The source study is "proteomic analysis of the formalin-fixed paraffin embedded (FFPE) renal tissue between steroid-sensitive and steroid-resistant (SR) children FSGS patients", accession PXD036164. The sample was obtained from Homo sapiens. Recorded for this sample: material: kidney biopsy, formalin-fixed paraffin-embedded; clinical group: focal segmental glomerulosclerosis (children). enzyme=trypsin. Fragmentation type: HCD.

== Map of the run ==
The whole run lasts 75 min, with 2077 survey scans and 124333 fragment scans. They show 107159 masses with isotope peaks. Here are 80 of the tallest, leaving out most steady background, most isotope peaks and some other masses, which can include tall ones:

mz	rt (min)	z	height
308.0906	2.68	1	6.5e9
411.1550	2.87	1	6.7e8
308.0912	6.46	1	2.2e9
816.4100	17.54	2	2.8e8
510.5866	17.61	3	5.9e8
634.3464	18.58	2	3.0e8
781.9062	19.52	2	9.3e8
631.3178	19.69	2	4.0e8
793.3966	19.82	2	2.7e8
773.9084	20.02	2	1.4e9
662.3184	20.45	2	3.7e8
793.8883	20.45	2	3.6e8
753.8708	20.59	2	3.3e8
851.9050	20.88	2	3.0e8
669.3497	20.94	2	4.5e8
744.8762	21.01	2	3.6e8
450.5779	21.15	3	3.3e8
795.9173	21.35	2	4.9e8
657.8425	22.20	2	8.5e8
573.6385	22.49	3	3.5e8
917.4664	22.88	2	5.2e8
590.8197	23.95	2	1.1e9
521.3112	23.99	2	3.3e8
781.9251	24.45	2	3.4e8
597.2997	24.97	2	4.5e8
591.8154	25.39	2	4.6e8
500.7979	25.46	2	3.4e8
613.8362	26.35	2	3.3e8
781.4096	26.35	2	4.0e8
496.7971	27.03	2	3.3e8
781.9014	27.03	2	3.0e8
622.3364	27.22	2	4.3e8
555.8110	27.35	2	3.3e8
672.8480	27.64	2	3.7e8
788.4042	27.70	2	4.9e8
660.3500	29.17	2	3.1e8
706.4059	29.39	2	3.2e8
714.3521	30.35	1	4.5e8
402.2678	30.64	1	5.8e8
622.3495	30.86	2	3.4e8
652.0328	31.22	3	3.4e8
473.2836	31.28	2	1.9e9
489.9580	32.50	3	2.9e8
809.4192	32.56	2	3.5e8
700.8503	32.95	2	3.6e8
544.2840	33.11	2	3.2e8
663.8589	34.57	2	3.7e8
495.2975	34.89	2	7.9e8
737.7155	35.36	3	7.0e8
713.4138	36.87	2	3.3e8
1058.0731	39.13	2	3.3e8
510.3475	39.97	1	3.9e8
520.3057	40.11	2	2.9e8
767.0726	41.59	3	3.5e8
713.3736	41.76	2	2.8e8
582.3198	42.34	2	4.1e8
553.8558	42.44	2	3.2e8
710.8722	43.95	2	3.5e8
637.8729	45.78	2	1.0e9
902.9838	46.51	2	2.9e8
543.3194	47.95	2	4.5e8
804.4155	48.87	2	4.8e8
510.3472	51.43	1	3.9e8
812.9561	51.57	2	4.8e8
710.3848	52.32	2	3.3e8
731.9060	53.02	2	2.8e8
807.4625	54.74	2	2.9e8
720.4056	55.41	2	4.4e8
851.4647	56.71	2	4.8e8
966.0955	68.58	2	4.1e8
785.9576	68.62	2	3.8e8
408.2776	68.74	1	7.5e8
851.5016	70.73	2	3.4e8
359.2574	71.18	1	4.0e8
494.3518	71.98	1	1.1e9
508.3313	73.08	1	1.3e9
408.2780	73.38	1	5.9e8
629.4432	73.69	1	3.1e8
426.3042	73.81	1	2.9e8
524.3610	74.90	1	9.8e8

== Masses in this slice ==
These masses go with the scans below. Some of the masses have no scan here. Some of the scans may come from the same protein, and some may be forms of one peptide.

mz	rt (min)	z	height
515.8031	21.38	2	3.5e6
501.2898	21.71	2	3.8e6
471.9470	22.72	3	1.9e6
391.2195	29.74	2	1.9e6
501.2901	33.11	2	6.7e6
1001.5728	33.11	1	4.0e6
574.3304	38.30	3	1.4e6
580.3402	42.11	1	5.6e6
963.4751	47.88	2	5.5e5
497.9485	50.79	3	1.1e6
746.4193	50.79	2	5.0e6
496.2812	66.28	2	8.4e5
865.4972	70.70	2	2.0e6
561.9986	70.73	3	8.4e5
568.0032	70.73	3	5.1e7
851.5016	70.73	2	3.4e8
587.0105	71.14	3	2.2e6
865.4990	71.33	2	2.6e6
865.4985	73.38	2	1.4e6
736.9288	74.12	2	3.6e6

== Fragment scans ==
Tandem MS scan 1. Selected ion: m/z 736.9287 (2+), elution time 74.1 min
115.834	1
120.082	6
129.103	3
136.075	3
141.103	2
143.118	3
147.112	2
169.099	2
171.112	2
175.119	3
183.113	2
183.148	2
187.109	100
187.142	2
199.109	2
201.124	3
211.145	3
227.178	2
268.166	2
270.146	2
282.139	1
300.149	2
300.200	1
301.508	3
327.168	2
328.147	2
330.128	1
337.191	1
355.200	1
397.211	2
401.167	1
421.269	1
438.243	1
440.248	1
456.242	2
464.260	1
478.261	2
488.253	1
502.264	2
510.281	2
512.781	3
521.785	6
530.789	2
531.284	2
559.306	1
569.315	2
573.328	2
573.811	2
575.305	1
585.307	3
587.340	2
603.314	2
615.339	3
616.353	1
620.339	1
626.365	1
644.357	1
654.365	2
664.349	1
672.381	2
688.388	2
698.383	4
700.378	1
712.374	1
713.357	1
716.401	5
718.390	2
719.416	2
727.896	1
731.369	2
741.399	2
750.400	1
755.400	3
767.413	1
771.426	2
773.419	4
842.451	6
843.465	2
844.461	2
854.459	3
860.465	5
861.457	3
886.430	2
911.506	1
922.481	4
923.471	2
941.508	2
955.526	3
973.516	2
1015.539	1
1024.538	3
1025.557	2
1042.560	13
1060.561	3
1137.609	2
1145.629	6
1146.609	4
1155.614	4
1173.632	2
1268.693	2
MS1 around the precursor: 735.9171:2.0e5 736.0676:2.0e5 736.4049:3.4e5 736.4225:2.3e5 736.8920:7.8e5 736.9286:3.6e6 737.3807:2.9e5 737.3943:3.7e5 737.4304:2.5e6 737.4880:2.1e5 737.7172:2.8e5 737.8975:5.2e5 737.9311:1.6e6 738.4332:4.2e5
Identified fragments: y2 +PA (187.11), b2 +TP (199.11), b5 +IGS (456.24), b6 +F (603.31), b7 +L (716.40), b8 +G (773.42), b9 +S (860.47), b10 +L (973.52), b11 +S (1060.56), b12 +L (1173.63), y2-H2O (169.10), b5-H2O (438.24), b6-H2O (585.31), b7-H2O (698.38), b8-H2O (755.40), b9-H2O (842.45), b10-H2O (955.53), b11-H2O (1042.56), a2 (171.11), internal SL-H2O (183.11), internal PI-CO (183.15), internal SL (201.12), internal PI (211.15), internal LL (227.18), internal PIG (268.17), internal PIGS (355.20), internal PIGSF (502.26), immonium F (120.08)
Top hit: TPIGSFLGSLSLLPA 0.99

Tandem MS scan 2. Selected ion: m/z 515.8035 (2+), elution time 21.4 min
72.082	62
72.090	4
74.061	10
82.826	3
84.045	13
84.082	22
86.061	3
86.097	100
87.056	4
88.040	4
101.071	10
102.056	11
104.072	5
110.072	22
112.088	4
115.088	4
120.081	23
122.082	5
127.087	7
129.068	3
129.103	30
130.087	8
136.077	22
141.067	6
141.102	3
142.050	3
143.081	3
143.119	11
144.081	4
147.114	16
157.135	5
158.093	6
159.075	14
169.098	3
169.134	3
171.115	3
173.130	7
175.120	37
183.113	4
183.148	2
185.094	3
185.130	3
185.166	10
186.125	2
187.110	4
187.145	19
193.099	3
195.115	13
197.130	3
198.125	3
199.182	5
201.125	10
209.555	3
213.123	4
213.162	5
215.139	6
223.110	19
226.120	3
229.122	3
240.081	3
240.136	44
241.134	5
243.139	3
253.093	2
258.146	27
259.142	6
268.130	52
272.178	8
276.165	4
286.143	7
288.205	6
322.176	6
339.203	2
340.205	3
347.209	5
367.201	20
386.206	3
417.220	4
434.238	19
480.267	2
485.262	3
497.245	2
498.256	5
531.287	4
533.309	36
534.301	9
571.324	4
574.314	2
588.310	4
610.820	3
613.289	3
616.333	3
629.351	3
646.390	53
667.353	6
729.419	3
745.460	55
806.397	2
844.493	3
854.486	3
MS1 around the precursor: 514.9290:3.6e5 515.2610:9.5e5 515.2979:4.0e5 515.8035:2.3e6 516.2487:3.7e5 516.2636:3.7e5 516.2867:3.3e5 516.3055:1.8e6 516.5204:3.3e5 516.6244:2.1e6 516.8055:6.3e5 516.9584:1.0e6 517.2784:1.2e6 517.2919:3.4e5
Identified fragments: y1 +R (175.12), y2 +T (276.17), y3 +A (347.21), y4 +S (434.24), y5 +V (533.31), y6 +I (646.39), y7 +V (745.46), b2 +E(cam)V (286.14), y1-NH3 (158.09), y2-NH3 (259.14), b2-H2O (268.13), b3-H2O (367.20), a1 (159.08), a2 (258.15), internal VS-H2O (169.10), internal VI-CO (185.17), internal VS (187.11), internal VI (213.16), immonium V (72.08), immonium T (74.06), immonium L/I (86.10), immonium R-NH3 (112.09)
Top hit: E(cam)VVIVSATR 0.30 or (cam)-EVVIVSATR 0.25
Localization is not certain.

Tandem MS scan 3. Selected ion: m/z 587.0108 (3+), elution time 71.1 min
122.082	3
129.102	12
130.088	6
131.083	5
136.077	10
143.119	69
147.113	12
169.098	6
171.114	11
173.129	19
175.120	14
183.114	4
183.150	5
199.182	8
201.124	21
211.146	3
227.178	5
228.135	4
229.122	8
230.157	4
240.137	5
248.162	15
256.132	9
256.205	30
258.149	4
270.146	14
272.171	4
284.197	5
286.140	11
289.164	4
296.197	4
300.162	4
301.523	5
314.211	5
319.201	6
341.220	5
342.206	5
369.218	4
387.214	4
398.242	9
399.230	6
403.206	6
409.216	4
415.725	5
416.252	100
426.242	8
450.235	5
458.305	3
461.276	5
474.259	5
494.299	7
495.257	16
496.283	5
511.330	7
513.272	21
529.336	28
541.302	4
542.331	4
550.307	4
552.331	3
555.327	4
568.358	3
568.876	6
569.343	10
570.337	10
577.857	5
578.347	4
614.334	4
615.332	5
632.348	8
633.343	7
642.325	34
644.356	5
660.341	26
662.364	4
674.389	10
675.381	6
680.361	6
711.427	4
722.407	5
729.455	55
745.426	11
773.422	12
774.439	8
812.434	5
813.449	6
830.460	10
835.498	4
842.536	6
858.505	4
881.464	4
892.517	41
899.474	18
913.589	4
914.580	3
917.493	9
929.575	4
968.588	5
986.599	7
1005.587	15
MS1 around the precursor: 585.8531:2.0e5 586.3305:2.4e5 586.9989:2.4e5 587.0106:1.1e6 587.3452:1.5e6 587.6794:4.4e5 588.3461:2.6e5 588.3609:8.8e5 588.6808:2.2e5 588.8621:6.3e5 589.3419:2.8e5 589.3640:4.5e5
Identified fragments: y1 +K (147.11), y2 +T (248.16), y3 +A (319.20), y4 +P (416.25), y5 +L (529.34), y7 +SL (729.46), y8 +L (842.54), y9 +S (929.58), y10 +G (986.60), b2 +(cam)-TP (256.13), b3 +I (369.22), b4 +G (426.24), b5 +S (513.27), b6 +F (660.34), b7 +L (773.42), b8 +G (830.46), b9 +S (917.49), y1-H2O (129.10), y1-NH3 (130.09), y4-H2O (398.24), y4-NH3 (399.23), y5-H2O (511.33), y10-H2O (968.59), b5-H2O (495.26), b6-H2O (642.33), b8-H2O (812.43), b9-H2O (899.47), a1 (131.08), a2 (228.14), a3 (341.22), a6 (632.35), internal IG-CO (143.12), internal PA (169.10), internal IG (171.11), internal SL-CO (173.13), internal SL-H2O (183.11), internal PI-CO (183.15), internal LL-CO (199.18), internal SL (201.12), internal PI (211.15), internal LL (227.18), internal IGS-H2O (240.14), internal IGS (258.15), internal PAT (270.15), internal LSL (314.21)
Top hit: (cam)-TPIGSFLGSLSLLPATK 0.70

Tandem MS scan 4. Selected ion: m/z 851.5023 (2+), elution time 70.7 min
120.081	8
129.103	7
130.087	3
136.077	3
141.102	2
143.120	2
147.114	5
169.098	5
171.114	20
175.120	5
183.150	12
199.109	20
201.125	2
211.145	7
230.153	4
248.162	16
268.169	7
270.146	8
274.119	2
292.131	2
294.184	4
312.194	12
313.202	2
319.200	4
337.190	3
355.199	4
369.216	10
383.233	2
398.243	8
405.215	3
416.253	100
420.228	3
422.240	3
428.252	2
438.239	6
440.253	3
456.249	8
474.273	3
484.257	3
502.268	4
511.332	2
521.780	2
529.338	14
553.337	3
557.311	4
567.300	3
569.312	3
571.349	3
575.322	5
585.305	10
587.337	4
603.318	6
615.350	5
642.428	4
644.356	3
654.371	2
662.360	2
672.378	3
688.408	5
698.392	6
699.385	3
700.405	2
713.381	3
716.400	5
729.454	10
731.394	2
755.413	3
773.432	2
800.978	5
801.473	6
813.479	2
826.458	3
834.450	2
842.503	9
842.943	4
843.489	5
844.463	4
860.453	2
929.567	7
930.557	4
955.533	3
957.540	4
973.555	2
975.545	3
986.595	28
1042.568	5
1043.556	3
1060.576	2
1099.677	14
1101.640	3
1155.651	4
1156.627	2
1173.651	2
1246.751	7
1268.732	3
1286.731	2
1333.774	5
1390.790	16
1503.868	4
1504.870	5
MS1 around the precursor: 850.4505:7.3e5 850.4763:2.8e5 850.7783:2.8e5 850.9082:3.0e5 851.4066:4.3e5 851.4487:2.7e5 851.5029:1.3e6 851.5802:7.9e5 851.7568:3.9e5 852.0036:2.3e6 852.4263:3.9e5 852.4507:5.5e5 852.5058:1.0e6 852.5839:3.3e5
Against scan 1, this peptide measures about 229.15 Da heavier. Recurring here: that scan's b2, b5, b6, b7, b8, b9, b11 and b12. Shifted by that mass: that scan's y2 to 416.25 (y4 here).
Identified fragments: y1 +K (147.11), y2 +T (248.16), y3 +A (319.20), y4 +P (416.25), y5 +L (529.34), y6 +L (642.43), y7 +S (729.45), y9 +SL (929.57), y10 +G (986.60), y11 +L (1099.68), y12 +F (1246.75), y13 +S (1333.77), y14 +G (1390.79), y15 +I (1503.87), y16++ +P (800.98), b2 +TP (199.11), b3 +I (312.19), b4 +G (369.22), b5 +S (456.25), b6 +F (603.32), b7 +L (716.40), b8 +G (773.43), b9 +S (860.45), b10 +L (973.56), b11 +S (1060.58), b12 +L (1173.65), b13 +L (1286.73), y1-H2O (129.10), y1-NH3 (130.09), y2-H2O (230.15), y4-H2O (398.24), y5-H2O (511.33), b3-H2O (294.18), b5-H2O (438.24), b6-H2O (585.31), b7-H2O (698.39), b8-H2O (755.41), b10-H2O (955.53), b11-H2O (1042.57), b12-H2O (1155.65), b13-H2O (1268.73), a2 (171.11), a5 (428.25), a6 (575.32), a7 (688.41), prec-H2O++ (842.50), internal PA-CO (141.10), internal PA (169.10), internal PI-CO (183.15), internal SL (201.13), internal PI (211.15), internal PIG (268.17), internal PAT (270.15), internal GSF-H2O (274.12), internal GSF (292.13), internal PIGS (355.20), internal LPAT (383.23), internal IGSF (405.22), internal PIGSF (502.27), internal PIGSFL (615.35), immonium F (120.08), y16++ iso1 (801.47), y15 iso1 (1504.87)
Top hit: TPIGSFLGSLSLLPATK 0.99

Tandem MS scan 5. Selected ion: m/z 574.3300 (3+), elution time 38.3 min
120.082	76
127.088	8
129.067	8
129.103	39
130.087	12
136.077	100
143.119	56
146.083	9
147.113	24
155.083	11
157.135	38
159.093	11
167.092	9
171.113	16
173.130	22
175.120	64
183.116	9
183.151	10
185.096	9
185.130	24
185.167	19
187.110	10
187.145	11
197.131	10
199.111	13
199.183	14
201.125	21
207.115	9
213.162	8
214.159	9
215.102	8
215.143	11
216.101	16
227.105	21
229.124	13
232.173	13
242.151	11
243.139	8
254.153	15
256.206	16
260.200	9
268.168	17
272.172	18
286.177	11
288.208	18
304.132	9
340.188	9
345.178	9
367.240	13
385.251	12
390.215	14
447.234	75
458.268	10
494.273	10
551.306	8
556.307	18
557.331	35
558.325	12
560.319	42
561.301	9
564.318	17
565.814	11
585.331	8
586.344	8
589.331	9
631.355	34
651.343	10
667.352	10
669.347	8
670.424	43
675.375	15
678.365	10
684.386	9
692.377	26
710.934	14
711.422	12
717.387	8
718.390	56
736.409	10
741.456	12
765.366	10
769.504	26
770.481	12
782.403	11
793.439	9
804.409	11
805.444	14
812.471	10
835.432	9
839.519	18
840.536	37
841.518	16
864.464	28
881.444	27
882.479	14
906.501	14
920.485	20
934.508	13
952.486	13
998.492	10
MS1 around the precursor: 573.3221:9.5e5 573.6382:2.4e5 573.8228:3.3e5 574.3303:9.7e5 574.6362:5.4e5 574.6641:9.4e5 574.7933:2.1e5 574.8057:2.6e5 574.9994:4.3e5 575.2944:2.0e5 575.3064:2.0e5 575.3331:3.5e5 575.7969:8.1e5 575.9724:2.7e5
Identified fragments: y1 +R (175.12), y3 +SQ (390.22), y4 +G (447.23), y5 +L (560.32), y6 +A (631.36), y7 +S (718.39), y8 +Y (881.44), y9 +A (952.49), b3 +SK(me)D (345.18), b4 +I (458.27), b5 +V (557.33), b6 +L (670.42), b7++ +V (385.25), b8 +A (840.54), internal ALG (242.15), immonium Y (136.08)
Top hit: SK(me)DIVLVAYSALGSQR 0.65 or SKD(me)IVLVAYSALGSQR 0.20
Localization is not certain.

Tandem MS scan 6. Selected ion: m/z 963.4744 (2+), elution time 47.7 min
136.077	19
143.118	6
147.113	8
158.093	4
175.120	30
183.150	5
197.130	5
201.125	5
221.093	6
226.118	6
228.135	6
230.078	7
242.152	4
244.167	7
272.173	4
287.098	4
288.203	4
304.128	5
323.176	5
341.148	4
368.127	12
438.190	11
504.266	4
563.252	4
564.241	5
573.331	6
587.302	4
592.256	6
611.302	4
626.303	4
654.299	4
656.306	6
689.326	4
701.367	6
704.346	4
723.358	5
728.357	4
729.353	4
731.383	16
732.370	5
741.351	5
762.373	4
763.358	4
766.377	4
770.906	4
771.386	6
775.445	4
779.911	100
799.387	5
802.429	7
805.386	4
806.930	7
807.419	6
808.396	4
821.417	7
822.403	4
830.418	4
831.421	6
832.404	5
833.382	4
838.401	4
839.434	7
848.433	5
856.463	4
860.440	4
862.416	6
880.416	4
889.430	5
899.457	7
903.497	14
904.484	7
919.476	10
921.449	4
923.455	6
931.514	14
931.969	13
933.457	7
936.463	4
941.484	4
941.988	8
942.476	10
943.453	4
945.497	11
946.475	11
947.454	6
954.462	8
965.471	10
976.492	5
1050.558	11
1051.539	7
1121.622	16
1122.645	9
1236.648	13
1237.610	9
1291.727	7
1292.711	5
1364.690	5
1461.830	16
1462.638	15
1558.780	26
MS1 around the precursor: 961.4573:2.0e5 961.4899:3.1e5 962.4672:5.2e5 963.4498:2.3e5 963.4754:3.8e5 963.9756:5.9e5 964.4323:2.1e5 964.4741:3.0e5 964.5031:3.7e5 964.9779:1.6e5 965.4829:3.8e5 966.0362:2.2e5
Identified fragments: y1 +R (175.12), y7 (903.50), y8 +F (1050.56), y9 +A (1121.62), y10 +D (1236.65), y11 +Q (1364.69), y12++ +P (731.38), y13 +P (1558.78), y13++ (779.91), b2 +YG (221.09), b3 +M(ox) (368.13), y1-NH3 (158.09), y13-H2O++ (770.91), y13-NH3++ (771.39), prec-H2O++ (954.46), internal PQD (341.15), internal PPQDAF (656.31), immonium Y (136.08)
Top hit: YGM(ox)PPQDAFTTQWLVR 0.99

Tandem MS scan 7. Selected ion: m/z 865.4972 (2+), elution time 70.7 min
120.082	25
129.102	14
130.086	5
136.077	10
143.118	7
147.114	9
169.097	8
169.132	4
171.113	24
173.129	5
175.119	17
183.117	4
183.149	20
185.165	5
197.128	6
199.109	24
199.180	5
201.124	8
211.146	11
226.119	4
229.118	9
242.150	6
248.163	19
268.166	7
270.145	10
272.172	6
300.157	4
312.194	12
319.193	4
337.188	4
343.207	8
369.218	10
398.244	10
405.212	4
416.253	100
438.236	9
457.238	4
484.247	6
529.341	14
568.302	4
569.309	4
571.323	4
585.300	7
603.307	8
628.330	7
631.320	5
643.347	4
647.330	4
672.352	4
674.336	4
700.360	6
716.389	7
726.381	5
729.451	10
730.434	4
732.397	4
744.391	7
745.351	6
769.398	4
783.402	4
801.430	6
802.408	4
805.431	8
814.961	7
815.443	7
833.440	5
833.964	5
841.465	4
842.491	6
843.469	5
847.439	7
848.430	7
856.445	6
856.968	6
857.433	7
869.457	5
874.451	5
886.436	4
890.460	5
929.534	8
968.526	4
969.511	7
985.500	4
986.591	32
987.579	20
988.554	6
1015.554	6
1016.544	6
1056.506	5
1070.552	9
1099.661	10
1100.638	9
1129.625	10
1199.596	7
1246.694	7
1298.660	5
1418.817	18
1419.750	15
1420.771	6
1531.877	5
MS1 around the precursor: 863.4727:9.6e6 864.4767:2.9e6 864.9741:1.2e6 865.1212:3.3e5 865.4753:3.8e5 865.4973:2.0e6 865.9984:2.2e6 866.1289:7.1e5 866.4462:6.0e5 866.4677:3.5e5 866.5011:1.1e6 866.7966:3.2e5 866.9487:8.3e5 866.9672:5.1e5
Compared with scan 4, the neutral mass is about 27.99 Da heavier. Recurring here: scan 4's y1, y2, y3, y4, y5, y7, y10 and y11. Moved by the same mass: that scan's b5 to 484.25, b6 to 631.32, b7 to 744.39, b8 to 801.43, y15 to 1531.88.
Identified fragments: y1 +K (147.11), y2 +T (248.16), y3 +A (319.19), y4 +P (416.25), y5 +L (529.34), y7 +SL (729.45), y10 +GSL (986.59), y11 +L (1099.66), y14 +GS(fo)F (1418.82), y15 +I (1531.88), y16++ +P (814.96), b2 +TP (199.11), b3 +I (312.19), b4 +G (369.22), b5 +S(fo) (484.25), b6 +F (631.32), b7 +L (744.39), b8 +G (801.43), y1-H2O (129.10), y1-NH3 (130.09), y4-H2O (398.24), b7-H2O (726.38), b8-H2O (783.40), b11-H2O (1070.55), a2 (171.11), prec-NH3++ (856.97), internal PA (169.10), internal SL-CO (173.13), internal PI-CO (183.15), internal SL (201.12), internal PI (211.15), internal PIG (268.17), internal PAT (270.15), internal PIGS(fo)FL (643.35), immonium F (120.08)
Top hit: TPIGS(fo)FLGSLSLLPATK 0.85

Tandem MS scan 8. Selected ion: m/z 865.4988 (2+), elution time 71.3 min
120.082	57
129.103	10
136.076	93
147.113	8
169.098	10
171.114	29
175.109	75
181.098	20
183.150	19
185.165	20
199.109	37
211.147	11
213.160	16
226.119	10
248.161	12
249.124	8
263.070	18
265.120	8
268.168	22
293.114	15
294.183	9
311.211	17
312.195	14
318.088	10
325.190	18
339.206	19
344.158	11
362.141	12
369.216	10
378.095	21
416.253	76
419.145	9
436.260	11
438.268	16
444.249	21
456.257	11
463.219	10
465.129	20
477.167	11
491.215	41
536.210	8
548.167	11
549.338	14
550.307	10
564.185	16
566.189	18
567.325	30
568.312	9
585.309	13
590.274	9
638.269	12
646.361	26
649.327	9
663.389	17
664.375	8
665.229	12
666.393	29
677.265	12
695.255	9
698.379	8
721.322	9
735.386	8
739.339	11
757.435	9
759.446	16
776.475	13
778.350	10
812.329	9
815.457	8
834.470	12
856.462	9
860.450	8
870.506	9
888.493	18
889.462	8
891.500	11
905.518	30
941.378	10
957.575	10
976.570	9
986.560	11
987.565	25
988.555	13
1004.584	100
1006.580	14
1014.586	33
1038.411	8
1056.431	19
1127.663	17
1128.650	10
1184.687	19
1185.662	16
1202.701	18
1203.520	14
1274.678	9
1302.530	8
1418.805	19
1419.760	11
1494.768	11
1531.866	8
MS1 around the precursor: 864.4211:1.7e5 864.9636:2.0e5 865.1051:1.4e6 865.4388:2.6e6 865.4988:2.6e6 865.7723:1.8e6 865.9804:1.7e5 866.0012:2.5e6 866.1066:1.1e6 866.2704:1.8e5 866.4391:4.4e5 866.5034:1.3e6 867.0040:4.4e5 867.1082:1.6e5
Same precursor as scan 7. A modification may sit on another residue here, which would move the fragments between the two sites. Shared peaks include that scan's b2, b3, b4, y1, y2, y4, y14 and y15.
Identified fragments: y1 +K (147.11), y2 +T (248.16), y4 +PA (416.25), y7 +S(fo)LL (757.44), y9 +SL (957.58), y10 +G (1014.59), y11 +L (1127.66), y14 +GSF (1418.81), y15 +I (1531.87), b2 +TP (199.11), b3 +I (312.20), b4 +G (369.22), b9 (860.45), y1-H2O (129.10), b2-H2O (181.10), b3-H2O (294.18), b6-H2O (585.31), b7-H2O (698.38), a2 (171.11), internal PIG (268.17), immonium F (120.08)
Top hit: TPIGSFLGSLS(fo)LLPATK 0.60 or TPIGSFLGS(fo)LSLLPATK 0.20
Localization is not certain.

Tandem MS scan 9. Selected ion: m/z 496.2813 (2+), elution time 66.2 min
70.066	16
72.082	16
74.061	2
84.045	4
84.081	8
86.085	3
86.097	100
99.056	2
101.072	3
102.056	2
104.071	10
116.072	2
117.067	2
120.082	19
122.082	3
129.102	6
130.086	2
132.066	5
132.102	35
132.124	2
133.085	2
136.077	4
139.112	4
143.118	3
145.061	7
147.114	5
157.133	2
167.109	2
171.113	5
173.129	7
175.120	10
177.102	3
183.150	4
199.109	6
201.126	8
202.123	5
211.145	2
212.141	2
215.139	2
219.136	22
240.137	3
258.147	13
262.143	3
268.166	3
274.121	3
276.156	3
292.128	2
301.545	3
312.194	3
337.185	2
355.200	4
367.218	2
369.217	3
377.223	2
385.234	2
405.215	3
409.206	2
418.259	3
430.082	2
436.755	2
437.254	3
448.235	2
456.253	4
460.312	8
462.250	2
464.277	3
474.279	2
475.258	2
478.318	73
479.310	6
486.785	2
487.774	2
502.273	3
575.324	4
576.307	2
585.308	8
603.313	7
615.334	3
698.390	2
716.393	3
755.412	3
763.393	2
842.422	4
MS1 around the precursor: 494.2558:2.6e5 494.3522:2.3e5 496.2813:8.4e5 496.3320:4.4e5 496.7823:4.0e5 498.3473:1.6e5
Compared with scan 1, this peptide measures about 481.29 Da lighter. Shared peaks include that scan's b2, b5, b6 and b7.
Identified fragments: y1 +L (132.10), y2 +S (219.14), y3 +G (276.16), b2 +TP (199.11), b3 +I (312.19), b4 +G (369.22), b5 +S (456.25), b6 +F (603.31), b7 +L (716.39), y2-H2O (201.13), y3-H2O (258.15), b6-H2O (585.31), b7-H2O (698.39), b8-H2O (755.41), a1 (74.06), a2 (171.11), a6 (575.32), prec-NH3++ (487.77), internal GS-CO (117.07), internal GS (145.06), internal PI-CO (183.15), internal PI (211.15), internal PIG (268.17), internal PIGS (355.20), internal IGSF (405.22), internal PIGSF (502.27), immonium P (70.07), immonium L/I (86.10), immonium F (120.08)
Top hit: TPIGSFLGSL 0.99

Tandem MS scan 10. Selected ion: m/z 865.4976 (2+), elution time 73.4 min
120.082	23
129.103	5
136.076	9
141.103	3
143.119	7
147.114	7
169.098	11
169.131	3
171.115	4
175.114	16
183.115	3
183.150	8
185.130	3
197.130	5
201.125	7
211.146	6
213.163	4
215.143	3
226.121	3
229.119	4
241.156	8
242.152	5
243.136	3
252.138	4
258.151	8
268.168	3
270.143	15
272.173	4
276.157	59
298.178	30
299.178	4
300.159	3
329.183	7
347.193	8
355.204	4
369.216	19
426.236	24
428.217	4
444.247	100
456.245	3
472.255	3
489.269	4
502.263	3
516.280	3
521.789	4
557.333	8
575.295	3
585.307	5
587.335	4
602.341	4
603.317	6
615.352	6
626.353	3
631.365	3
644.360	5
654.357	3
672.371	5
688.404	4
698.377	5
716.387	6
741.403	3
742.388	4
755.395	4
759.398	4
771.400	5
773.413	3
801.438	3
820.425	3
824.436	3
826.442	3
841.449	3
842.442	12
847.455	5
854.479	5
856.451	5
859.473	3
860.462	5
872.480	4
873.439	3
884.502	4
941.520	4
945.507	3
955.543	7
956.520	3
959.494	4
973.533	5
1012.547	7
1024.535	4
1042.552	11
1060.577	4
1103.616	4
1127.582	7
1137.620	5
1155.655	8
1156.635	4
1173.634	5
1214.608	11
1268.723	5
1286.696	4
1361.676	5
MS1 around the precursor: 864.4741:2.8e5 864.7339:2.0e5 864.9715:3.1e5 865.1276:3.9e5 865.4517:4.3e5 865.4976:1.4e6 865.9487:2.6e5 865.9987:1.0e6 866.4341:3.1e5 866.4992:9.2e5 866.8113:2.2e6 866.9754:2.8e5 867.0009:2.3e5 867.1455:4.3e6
Relative to scan 4, this peptide measures about 27.99 Da heavier. The peaks in common include scan 4's b4, b5, b6, b7, b9, b10, b11 and b12. Moved by the same mass: scan 4's y2 to 276.16, y3 to 347.19, y4 to 444.25, y5 to 557.33.
Identified fragments: y2 +TK(fo) (276.16), y3 +A (347.19), y4 +P (444.25), y5 +L (557.33), b4 (369.22), b5 +S (456.25), b6 +F (603.32), b7 +L (716.39), b8 +G (773.41), b9 +S (860.46), b10 +L (973.53), b11 +S (1060.58), b12 +L (1173.63), y3-H2O (329.18), y4-H2O (426.24), y13-H2O++ (672.37), b6-H2O (585.31), b7-H2O (698.38), b8-H2O (755.40), b9-H2O (842.44), b10-H2O (955.54), b11-H2O (1042.55), b12-H2O (1155.66), b13-H2O (1268.72), a2 (171.12), a7 (688.40), internal PA-CO (141.10), internal PA (169.10), internal SL-H2O (183.12), internal PI-CO (183.15), internal SL (201.13), internal PI (211.15), internal PIG (268.17), internal PIGSFL (615.35), immonium F (120.08)
Top hit: TPIGSFLGSLSLLPATK(fo) 0.90

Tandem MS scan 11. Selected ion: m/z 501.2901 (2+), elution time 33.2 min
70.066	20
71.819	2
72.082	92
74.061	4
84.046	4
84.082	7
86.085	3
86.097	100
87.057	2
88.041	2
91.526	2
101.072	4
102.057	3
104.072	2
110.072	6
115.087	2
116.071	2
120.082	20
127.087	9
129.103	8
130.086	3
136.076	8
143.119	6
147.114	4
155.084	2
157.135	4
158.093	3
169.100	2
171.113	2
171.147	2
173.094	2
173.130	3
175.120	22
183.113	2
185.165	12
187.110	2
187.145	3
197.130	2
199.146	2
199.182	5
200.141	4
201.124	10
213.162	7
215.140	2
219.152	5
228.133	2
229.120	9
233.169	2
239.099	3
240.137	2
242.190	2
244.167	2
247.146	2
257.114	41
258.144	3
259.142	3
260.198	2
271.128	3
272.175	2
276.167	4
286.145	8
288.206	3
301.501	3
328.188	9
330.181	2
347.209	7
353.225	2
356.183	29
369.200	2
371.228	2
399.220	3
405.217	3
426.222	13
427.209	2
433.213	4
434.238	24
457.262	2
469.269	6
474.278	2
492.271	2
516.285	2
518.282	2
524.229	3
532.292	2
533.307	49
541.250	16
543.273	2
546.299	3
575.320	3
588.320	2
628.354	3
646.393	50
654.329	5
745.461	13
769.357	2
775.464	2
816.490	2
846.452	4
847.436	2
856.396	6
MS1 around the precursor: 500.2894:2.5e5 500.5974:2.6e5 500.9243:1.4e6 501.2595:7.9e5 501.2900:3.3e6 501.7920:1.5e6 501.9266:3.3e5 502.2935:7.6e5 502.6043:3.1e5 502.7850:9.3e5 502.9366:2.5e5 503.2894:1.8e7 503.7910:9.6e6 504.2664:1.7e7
Identified fragments: y1 +R (175.12), y2 +T (276.17), y3 +A (347.21), y4 +S (434.24), y5 +V (533.31), y6 +I (646.39), y7 +V (745.46), b2 +(fo)-EV (257.11), b3 +V (356.18), b4 +I (469.27), y1-NH3 (158.09), y2-NH3 (259.14), y3-NH3 (330.18), y5-NH3 (516.29), a2 (229.12), a3 (328.19), internal AT (173.09), internal VI-CO (185.17), internal VS (187.11), internal VV (199.15), internal VI (213.16), internal VSA-H2O (240.14), internal VSA (258.14), internal IVSA (371.23), immonium V (72.08), immonium T (74.06), immonium E-H2O (84.05), immonium L/I (86.10), immonium E (102.06)
Top hit: (fo)-EVVIVSATR 0.90

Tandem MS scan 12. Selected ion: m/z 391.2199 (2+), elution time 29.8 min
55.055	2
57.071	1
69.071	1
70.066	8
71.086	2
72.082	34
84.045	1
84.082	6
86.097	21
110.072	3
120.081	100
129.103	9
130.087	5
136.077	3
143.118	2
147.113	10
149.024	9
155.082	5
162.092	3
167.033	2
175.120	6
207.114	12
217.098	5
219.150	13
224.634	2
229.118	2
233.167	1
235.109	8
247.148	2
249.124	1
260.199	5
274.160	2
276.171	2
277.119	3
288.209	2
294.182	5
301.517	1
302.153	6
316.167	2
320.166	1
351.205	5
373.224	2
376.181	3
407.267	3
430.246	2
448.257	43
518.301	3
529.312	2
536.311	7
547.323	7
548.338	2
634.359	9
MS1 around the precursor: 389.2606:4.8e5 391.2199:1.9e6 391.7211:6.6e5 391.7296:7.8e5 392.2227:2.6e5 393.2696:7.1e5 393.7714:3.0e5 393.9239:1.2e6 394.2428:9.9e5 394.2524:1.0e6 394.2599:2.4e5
Identified fragments: y1 +K (147.11), y2 +F (294.18), y3 +G (351.21), y4 +P (448.26), y4++ (224.63), y5 +V (547.32), y6 +S (634.36), b2 +FS (235.11), y1-H2O (129.10), y1-NH3 (130.09), y2-H2O (276.17), y4-H2O (430.25), b2-H2O (217.10), b3-H2O (316.17), a2 (207.11), internal PG (155.08), internal PGF (302.15), immonium P (70.07), immonium V (72.08), immonium K-NH3 (84.08), immonium F (120.08)
Top hit: FSVPGFK 0.99

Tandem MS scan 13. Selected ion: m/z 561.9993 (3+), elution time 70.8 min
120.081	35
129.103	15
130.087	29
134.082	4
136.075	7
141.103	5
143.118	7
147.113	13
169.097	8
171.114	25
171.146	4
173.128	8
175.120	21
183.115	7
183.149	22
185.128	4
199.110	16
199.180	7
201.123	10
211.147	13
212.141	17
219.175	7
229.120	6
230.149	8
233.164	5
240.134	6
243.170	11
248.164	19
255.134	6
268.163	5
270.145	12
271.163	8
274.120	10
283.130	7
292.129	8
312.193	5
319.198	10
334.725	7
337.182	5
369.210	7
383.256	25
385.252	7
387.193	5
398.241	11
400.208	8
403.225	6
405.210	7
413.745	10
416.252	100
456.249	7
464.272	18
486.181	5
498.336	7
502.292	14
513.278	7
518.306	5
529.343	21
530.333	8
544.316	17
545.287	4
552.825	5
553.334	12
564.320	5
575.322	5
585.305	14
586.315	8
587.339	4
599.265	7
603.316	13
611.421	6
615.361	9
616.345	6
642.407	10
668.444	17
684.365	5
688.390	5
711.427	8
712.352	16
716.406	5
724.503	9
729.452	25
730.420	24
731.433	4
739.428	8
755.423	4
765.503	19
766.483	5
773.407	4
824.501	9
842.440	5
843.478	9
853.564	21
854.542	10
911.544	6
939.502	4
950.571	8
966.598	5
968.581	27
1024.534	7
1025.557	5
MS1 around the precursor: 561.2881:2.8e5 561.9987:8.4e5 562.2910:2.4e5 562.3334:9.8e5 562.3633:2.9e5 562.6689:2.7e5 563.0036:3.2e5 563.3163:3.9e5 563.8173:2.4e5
Relative to scan 4, this peptide measures about 18.01 Da lighter. Recurring here: scan 4's b6, b7, y1, y2, y3, y4, y5 and y7. Moved by the same mass: scan 4's b9 to 842.44, y9 to 911.54, y10 to 968.58.
Identified fragments: y1 +K (147.11), y2 +T (248.16), y3 +A (319.20), y4 +P (416.25), y5 +L (529.34), y6 +L (642.41), y7 +S (729.45), y9 +S(-h2o)L (911.54), y10 +G (968.58), b2 +TP (199.11), b3 +I (312.19), b4 +G (369.21), b5 +S (456.25), b6 +F (603.32), b7 +L (716.41), b8 +G (773.41), b9 +S(-h2o) (842.44), y1-H2O (129.10), y1-NH3 (130.09), y2-H2O (230.15), y4-H2O (398.24), y7-H2O (711.43), y10-H2O (950.57), b6-H2O (585.31), b8-H2O (755.42), b11-H2O (1024.53), a2 (171.11), a6 (575.32), internal PA-CO (141.10), internal PA (169.10), internal LS-CO (173.13), internal S(-h2o)L (183.12), internal PI-CO (183.15), internal LS (201.12), internal PI (211.15), internal LGS(-h2o) (240.13), internal S(-h2o)LS (270.15), internal GSF-H2O (274.12), internal GSF (292.13), immonium F (120.08)
Top hit: TPIGSFLGS(-h2o)LSLLPATK 0.85

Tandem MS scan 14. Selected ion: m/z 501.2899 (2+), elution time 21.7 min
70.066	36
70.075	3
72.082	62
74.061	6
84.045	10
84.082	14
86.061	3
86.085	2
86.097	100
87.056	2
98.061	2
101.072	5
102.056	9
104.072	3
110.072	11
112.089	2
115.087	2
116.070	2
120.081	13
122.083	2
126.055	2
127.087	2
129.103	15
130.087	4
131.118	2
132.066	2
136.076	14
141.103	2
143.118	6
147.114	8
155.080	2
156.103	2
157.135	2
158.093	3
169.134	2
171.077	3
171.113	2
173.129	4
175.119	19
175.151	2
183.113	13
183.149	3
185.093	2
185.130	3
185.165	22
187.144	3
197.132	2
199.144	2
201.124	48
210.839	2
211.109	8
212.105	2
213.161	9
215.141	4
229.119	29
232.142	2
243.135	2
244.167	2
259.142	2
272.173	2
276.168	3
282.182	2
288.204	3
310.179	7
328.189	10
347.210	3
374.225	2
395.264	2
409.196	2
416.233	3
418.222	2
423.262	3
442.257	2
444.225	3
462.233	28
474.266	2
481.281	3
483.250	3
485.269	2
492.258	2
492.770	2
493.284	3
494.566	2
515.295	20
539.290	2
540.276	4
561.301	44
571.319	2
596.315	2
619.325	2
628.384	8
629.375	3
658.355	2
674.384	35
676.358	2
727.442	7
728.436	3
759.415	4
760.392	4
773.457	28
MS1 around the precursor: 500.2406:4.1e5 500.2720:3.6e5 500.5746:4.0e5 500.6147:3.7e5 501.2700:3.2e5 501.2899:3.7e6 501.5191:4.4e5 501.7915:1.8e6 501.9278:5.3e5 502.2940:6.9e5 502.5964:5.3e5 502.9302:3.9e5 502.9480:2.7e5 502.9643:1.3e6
The same precursor as scan 11, but 12 min earlier. A modification may sit on another residue here, which would move the fragments between the two sites. Shared peaks include that scan's y1, y2 and y3.
Identified fragments: y1 +R (175.12), y2 +T (276.17), y3 +A (347.21), y4 +S(fo) (462.23), y5 +V (561.30), y6 +I (674.38), y7 +V (773.46), b2 +EV (229.12), b3 +V (328.19), y1-NH3 (158.09), y2-NH3 (259.14), y4-H2O (444.23), b2-H2O (211.11), b3-H2O (310.18), b4-H2O (423.26), a1 (102.06), a2 (201.12), prec-NH3++ (492.77), internal VI-CO (185.17), internal VV (199.14), internal VI (213.16), immonium V (72.08), immonium T (74.06), immonium E-H2O (84.05), immonium L/I (86.10), immonium R-NH3 (112.09)
Top hit: EVVIVS(fo)ATR 0.90

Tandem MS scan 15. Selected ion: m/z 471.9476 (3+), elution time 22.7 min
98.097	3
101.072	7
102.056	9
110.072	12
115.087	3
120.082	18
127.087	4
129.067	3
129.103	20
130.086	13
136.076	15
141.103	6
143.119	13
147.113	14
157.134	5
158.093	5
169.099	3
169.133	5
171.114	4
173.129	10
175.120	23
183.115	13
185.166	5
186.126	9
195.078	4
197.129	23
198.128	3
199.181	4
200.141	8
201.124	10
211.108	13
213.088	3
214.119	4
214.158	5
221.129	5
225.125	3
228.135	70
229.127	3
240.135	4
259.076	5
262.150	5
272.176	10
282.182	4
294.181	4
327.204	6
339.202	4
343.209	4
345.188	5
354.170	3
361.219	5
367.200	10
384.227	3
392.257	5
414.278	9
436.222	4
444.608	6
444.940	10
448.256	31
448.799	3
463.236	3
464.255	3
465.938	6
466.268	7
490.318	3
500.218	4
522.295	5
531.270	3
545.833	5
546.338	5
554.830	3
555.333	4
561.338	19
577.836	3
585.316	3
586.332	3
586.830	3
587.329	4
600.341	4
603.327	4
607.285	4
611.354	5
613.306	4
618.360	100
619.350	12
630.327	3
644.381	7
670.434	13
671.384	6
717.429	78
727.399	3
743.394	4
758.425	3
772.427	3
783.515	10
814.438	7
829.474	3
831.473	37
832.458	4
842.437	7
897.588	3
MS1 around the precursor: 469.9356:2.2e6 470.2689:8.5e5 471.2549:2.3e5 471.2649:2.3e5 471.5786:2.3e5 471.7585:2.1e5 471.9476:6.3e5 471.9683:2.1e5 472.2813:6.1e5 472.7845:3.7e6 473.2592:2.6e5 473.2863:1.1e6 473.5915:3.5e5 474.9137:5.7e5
Identified fragments: y1 +K (147.11), y4 +PGL (414.28), y6 +NK(me) (670.43), y7 +L (783.52), y7++ (392.26), y8++ +I (448.80), y10++ +EM(ox) (586.83), y1-H2O (129.10), y1-NH3 (130.09), y6-NH3++ (327.20), y10-H2O++ (577.84), b2-NH3 (225.13), b3-NH3 (354.17), b4-H2O (500.22), b5-H2O (613.31), a1 (101.07), a2 (214.16), prec-H2O+++ (465.94), prec-NH3+++ (466.27), immonium E (102.06), y10++ iso1 (587.33)
Top hit: QLEM(ox)ILNK(me)PGLK 0.40

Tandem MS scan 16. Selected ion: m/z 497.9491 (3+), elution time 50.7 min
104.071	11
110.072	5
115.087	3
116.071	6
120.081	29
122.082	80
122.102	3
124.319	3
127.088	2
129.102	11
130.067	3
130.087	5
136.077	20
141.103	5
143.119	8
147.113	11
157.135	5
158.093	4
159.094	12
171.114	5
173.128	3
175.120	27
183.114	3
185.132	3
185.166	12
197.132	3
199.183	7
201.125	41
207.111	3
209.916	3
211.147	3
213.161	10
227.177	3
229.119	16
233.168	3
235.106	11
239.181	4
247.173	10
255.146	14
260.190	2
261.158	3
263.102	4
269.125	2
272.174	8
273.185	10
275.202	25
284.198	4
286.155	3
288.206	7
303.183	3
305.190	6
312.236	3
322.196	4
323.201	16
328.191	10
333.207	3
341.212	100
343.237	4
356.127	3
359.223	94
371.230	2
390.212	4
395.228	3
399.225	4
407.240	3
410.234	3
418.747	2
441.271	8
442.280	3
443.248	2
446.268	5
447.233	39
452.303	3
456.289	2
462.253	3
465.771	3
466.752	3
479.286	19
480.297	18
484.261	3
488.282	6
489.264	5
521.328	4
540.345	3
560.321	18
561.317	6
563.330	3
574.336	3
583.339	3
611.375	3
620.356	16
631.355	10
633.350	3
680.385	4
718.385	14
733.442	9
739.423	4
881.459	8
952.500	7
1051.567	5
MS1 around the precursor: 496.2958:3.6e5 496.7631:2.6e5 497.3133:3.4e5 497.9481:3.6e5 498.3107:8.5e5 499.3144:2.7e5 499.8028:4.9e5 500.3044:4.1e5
Identified fragments: y1 +R (175.12), y2 +Q (303.18), y3 +S (390.21), y4 +G (447.23), y5 +L (560.32), y6 +A (631.36), y7 +S (718.39), y8 +Y (881.46), y9 +A (952.50), y10 +V (1051.57), b2 +DI (229.12), b3 +V (328.19), b4 +L (441.27), b5 +V (540.35), b6 +A (611.38), y1-NH3 (158.09), y2-NH3 (286.16), y13-NH3++ (680.39), a2 (201.13), internal LVA (284.20), immonium Y (136.08)
Top hit: DIVLVAYSALGSQR 0.99

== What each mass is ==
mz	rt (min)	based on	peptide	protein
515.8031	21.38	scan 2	E(cam)VVIVSATR (only a guess)	ACAT1, if the peptide is right
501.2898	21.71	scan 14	EVVIVS(fo)ATR	ACAT1
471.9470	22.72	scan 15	QLEM(ox)ILNK(me)PGLK (only a guess)	AKR1C3 (or a close relative), if the peptide is right
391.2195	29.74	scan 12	FSVPGFK	AHNAK
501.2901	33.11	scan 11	(fo)-EVVIVSATR	ACAT1
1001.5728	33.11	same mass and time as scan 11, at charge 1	(fo)-EVVIVSATR	ACAT1
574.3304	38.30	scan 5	SK(me)DIVLVAYSALGSQR (site uncertain)	AKR1C3 (or a close relative)
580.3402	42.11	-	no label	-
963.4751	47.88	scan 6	YGM(ox)PPQDAFTTQWLVR	CHD4
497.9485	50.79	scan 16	DIVLVAYSALGSQR	AKR1C3 (or a close relative)
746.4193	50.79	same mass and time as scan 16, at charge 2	DIVLVAYSALGSQR	AKR1C3 (or a close relative)
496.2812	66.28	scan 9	TPIGSFLGSL	ACAT1
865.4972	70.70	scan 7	TPIGS(fo)FLGSLSLLPATK	ACAT1
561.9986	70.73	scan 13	TPIGSFLGS(-h2o)LSLLPATK	ACAT1
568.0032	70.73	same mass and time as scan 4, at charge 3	TPIGSFLGSLSLLPATK	ACAT1
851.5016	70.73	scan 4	TPIGSFLGSLSLLPATK	ACAT1
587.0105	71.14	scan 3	(cam)-TPIGSFLGSLSLLPATK (uncertain)	ACAT1, if the peptide is right
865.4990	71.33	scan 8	TPIGSFLGSLS(fo)LLPATK (site uncertain)	ACAT1
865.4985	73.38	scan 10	TPIGSFLGSLSLLPATK(fo)	ACAT1
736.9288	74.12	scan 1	TPIGSFLGSLSLLPA	ACAT1

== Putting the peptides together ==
- Scans 1, 4, 7, 8, 9, 10, 11, 13 and 14: 4 peptides of Acetyl-CoA acetyltransferase, mitochondrial (ACAT1, P24752). These scans cover residues 41-66 of its 427 residues. Scans 2 and 3 may belong here too.
- Scans 5 and 16: 2 peptides of Aldo-keto reductase family 1 member C3 (AKR1C3, P42330). These scans cover residues 208-223 of its 323 residues. Each could also come from a close relative. Scan 15 may belong here too.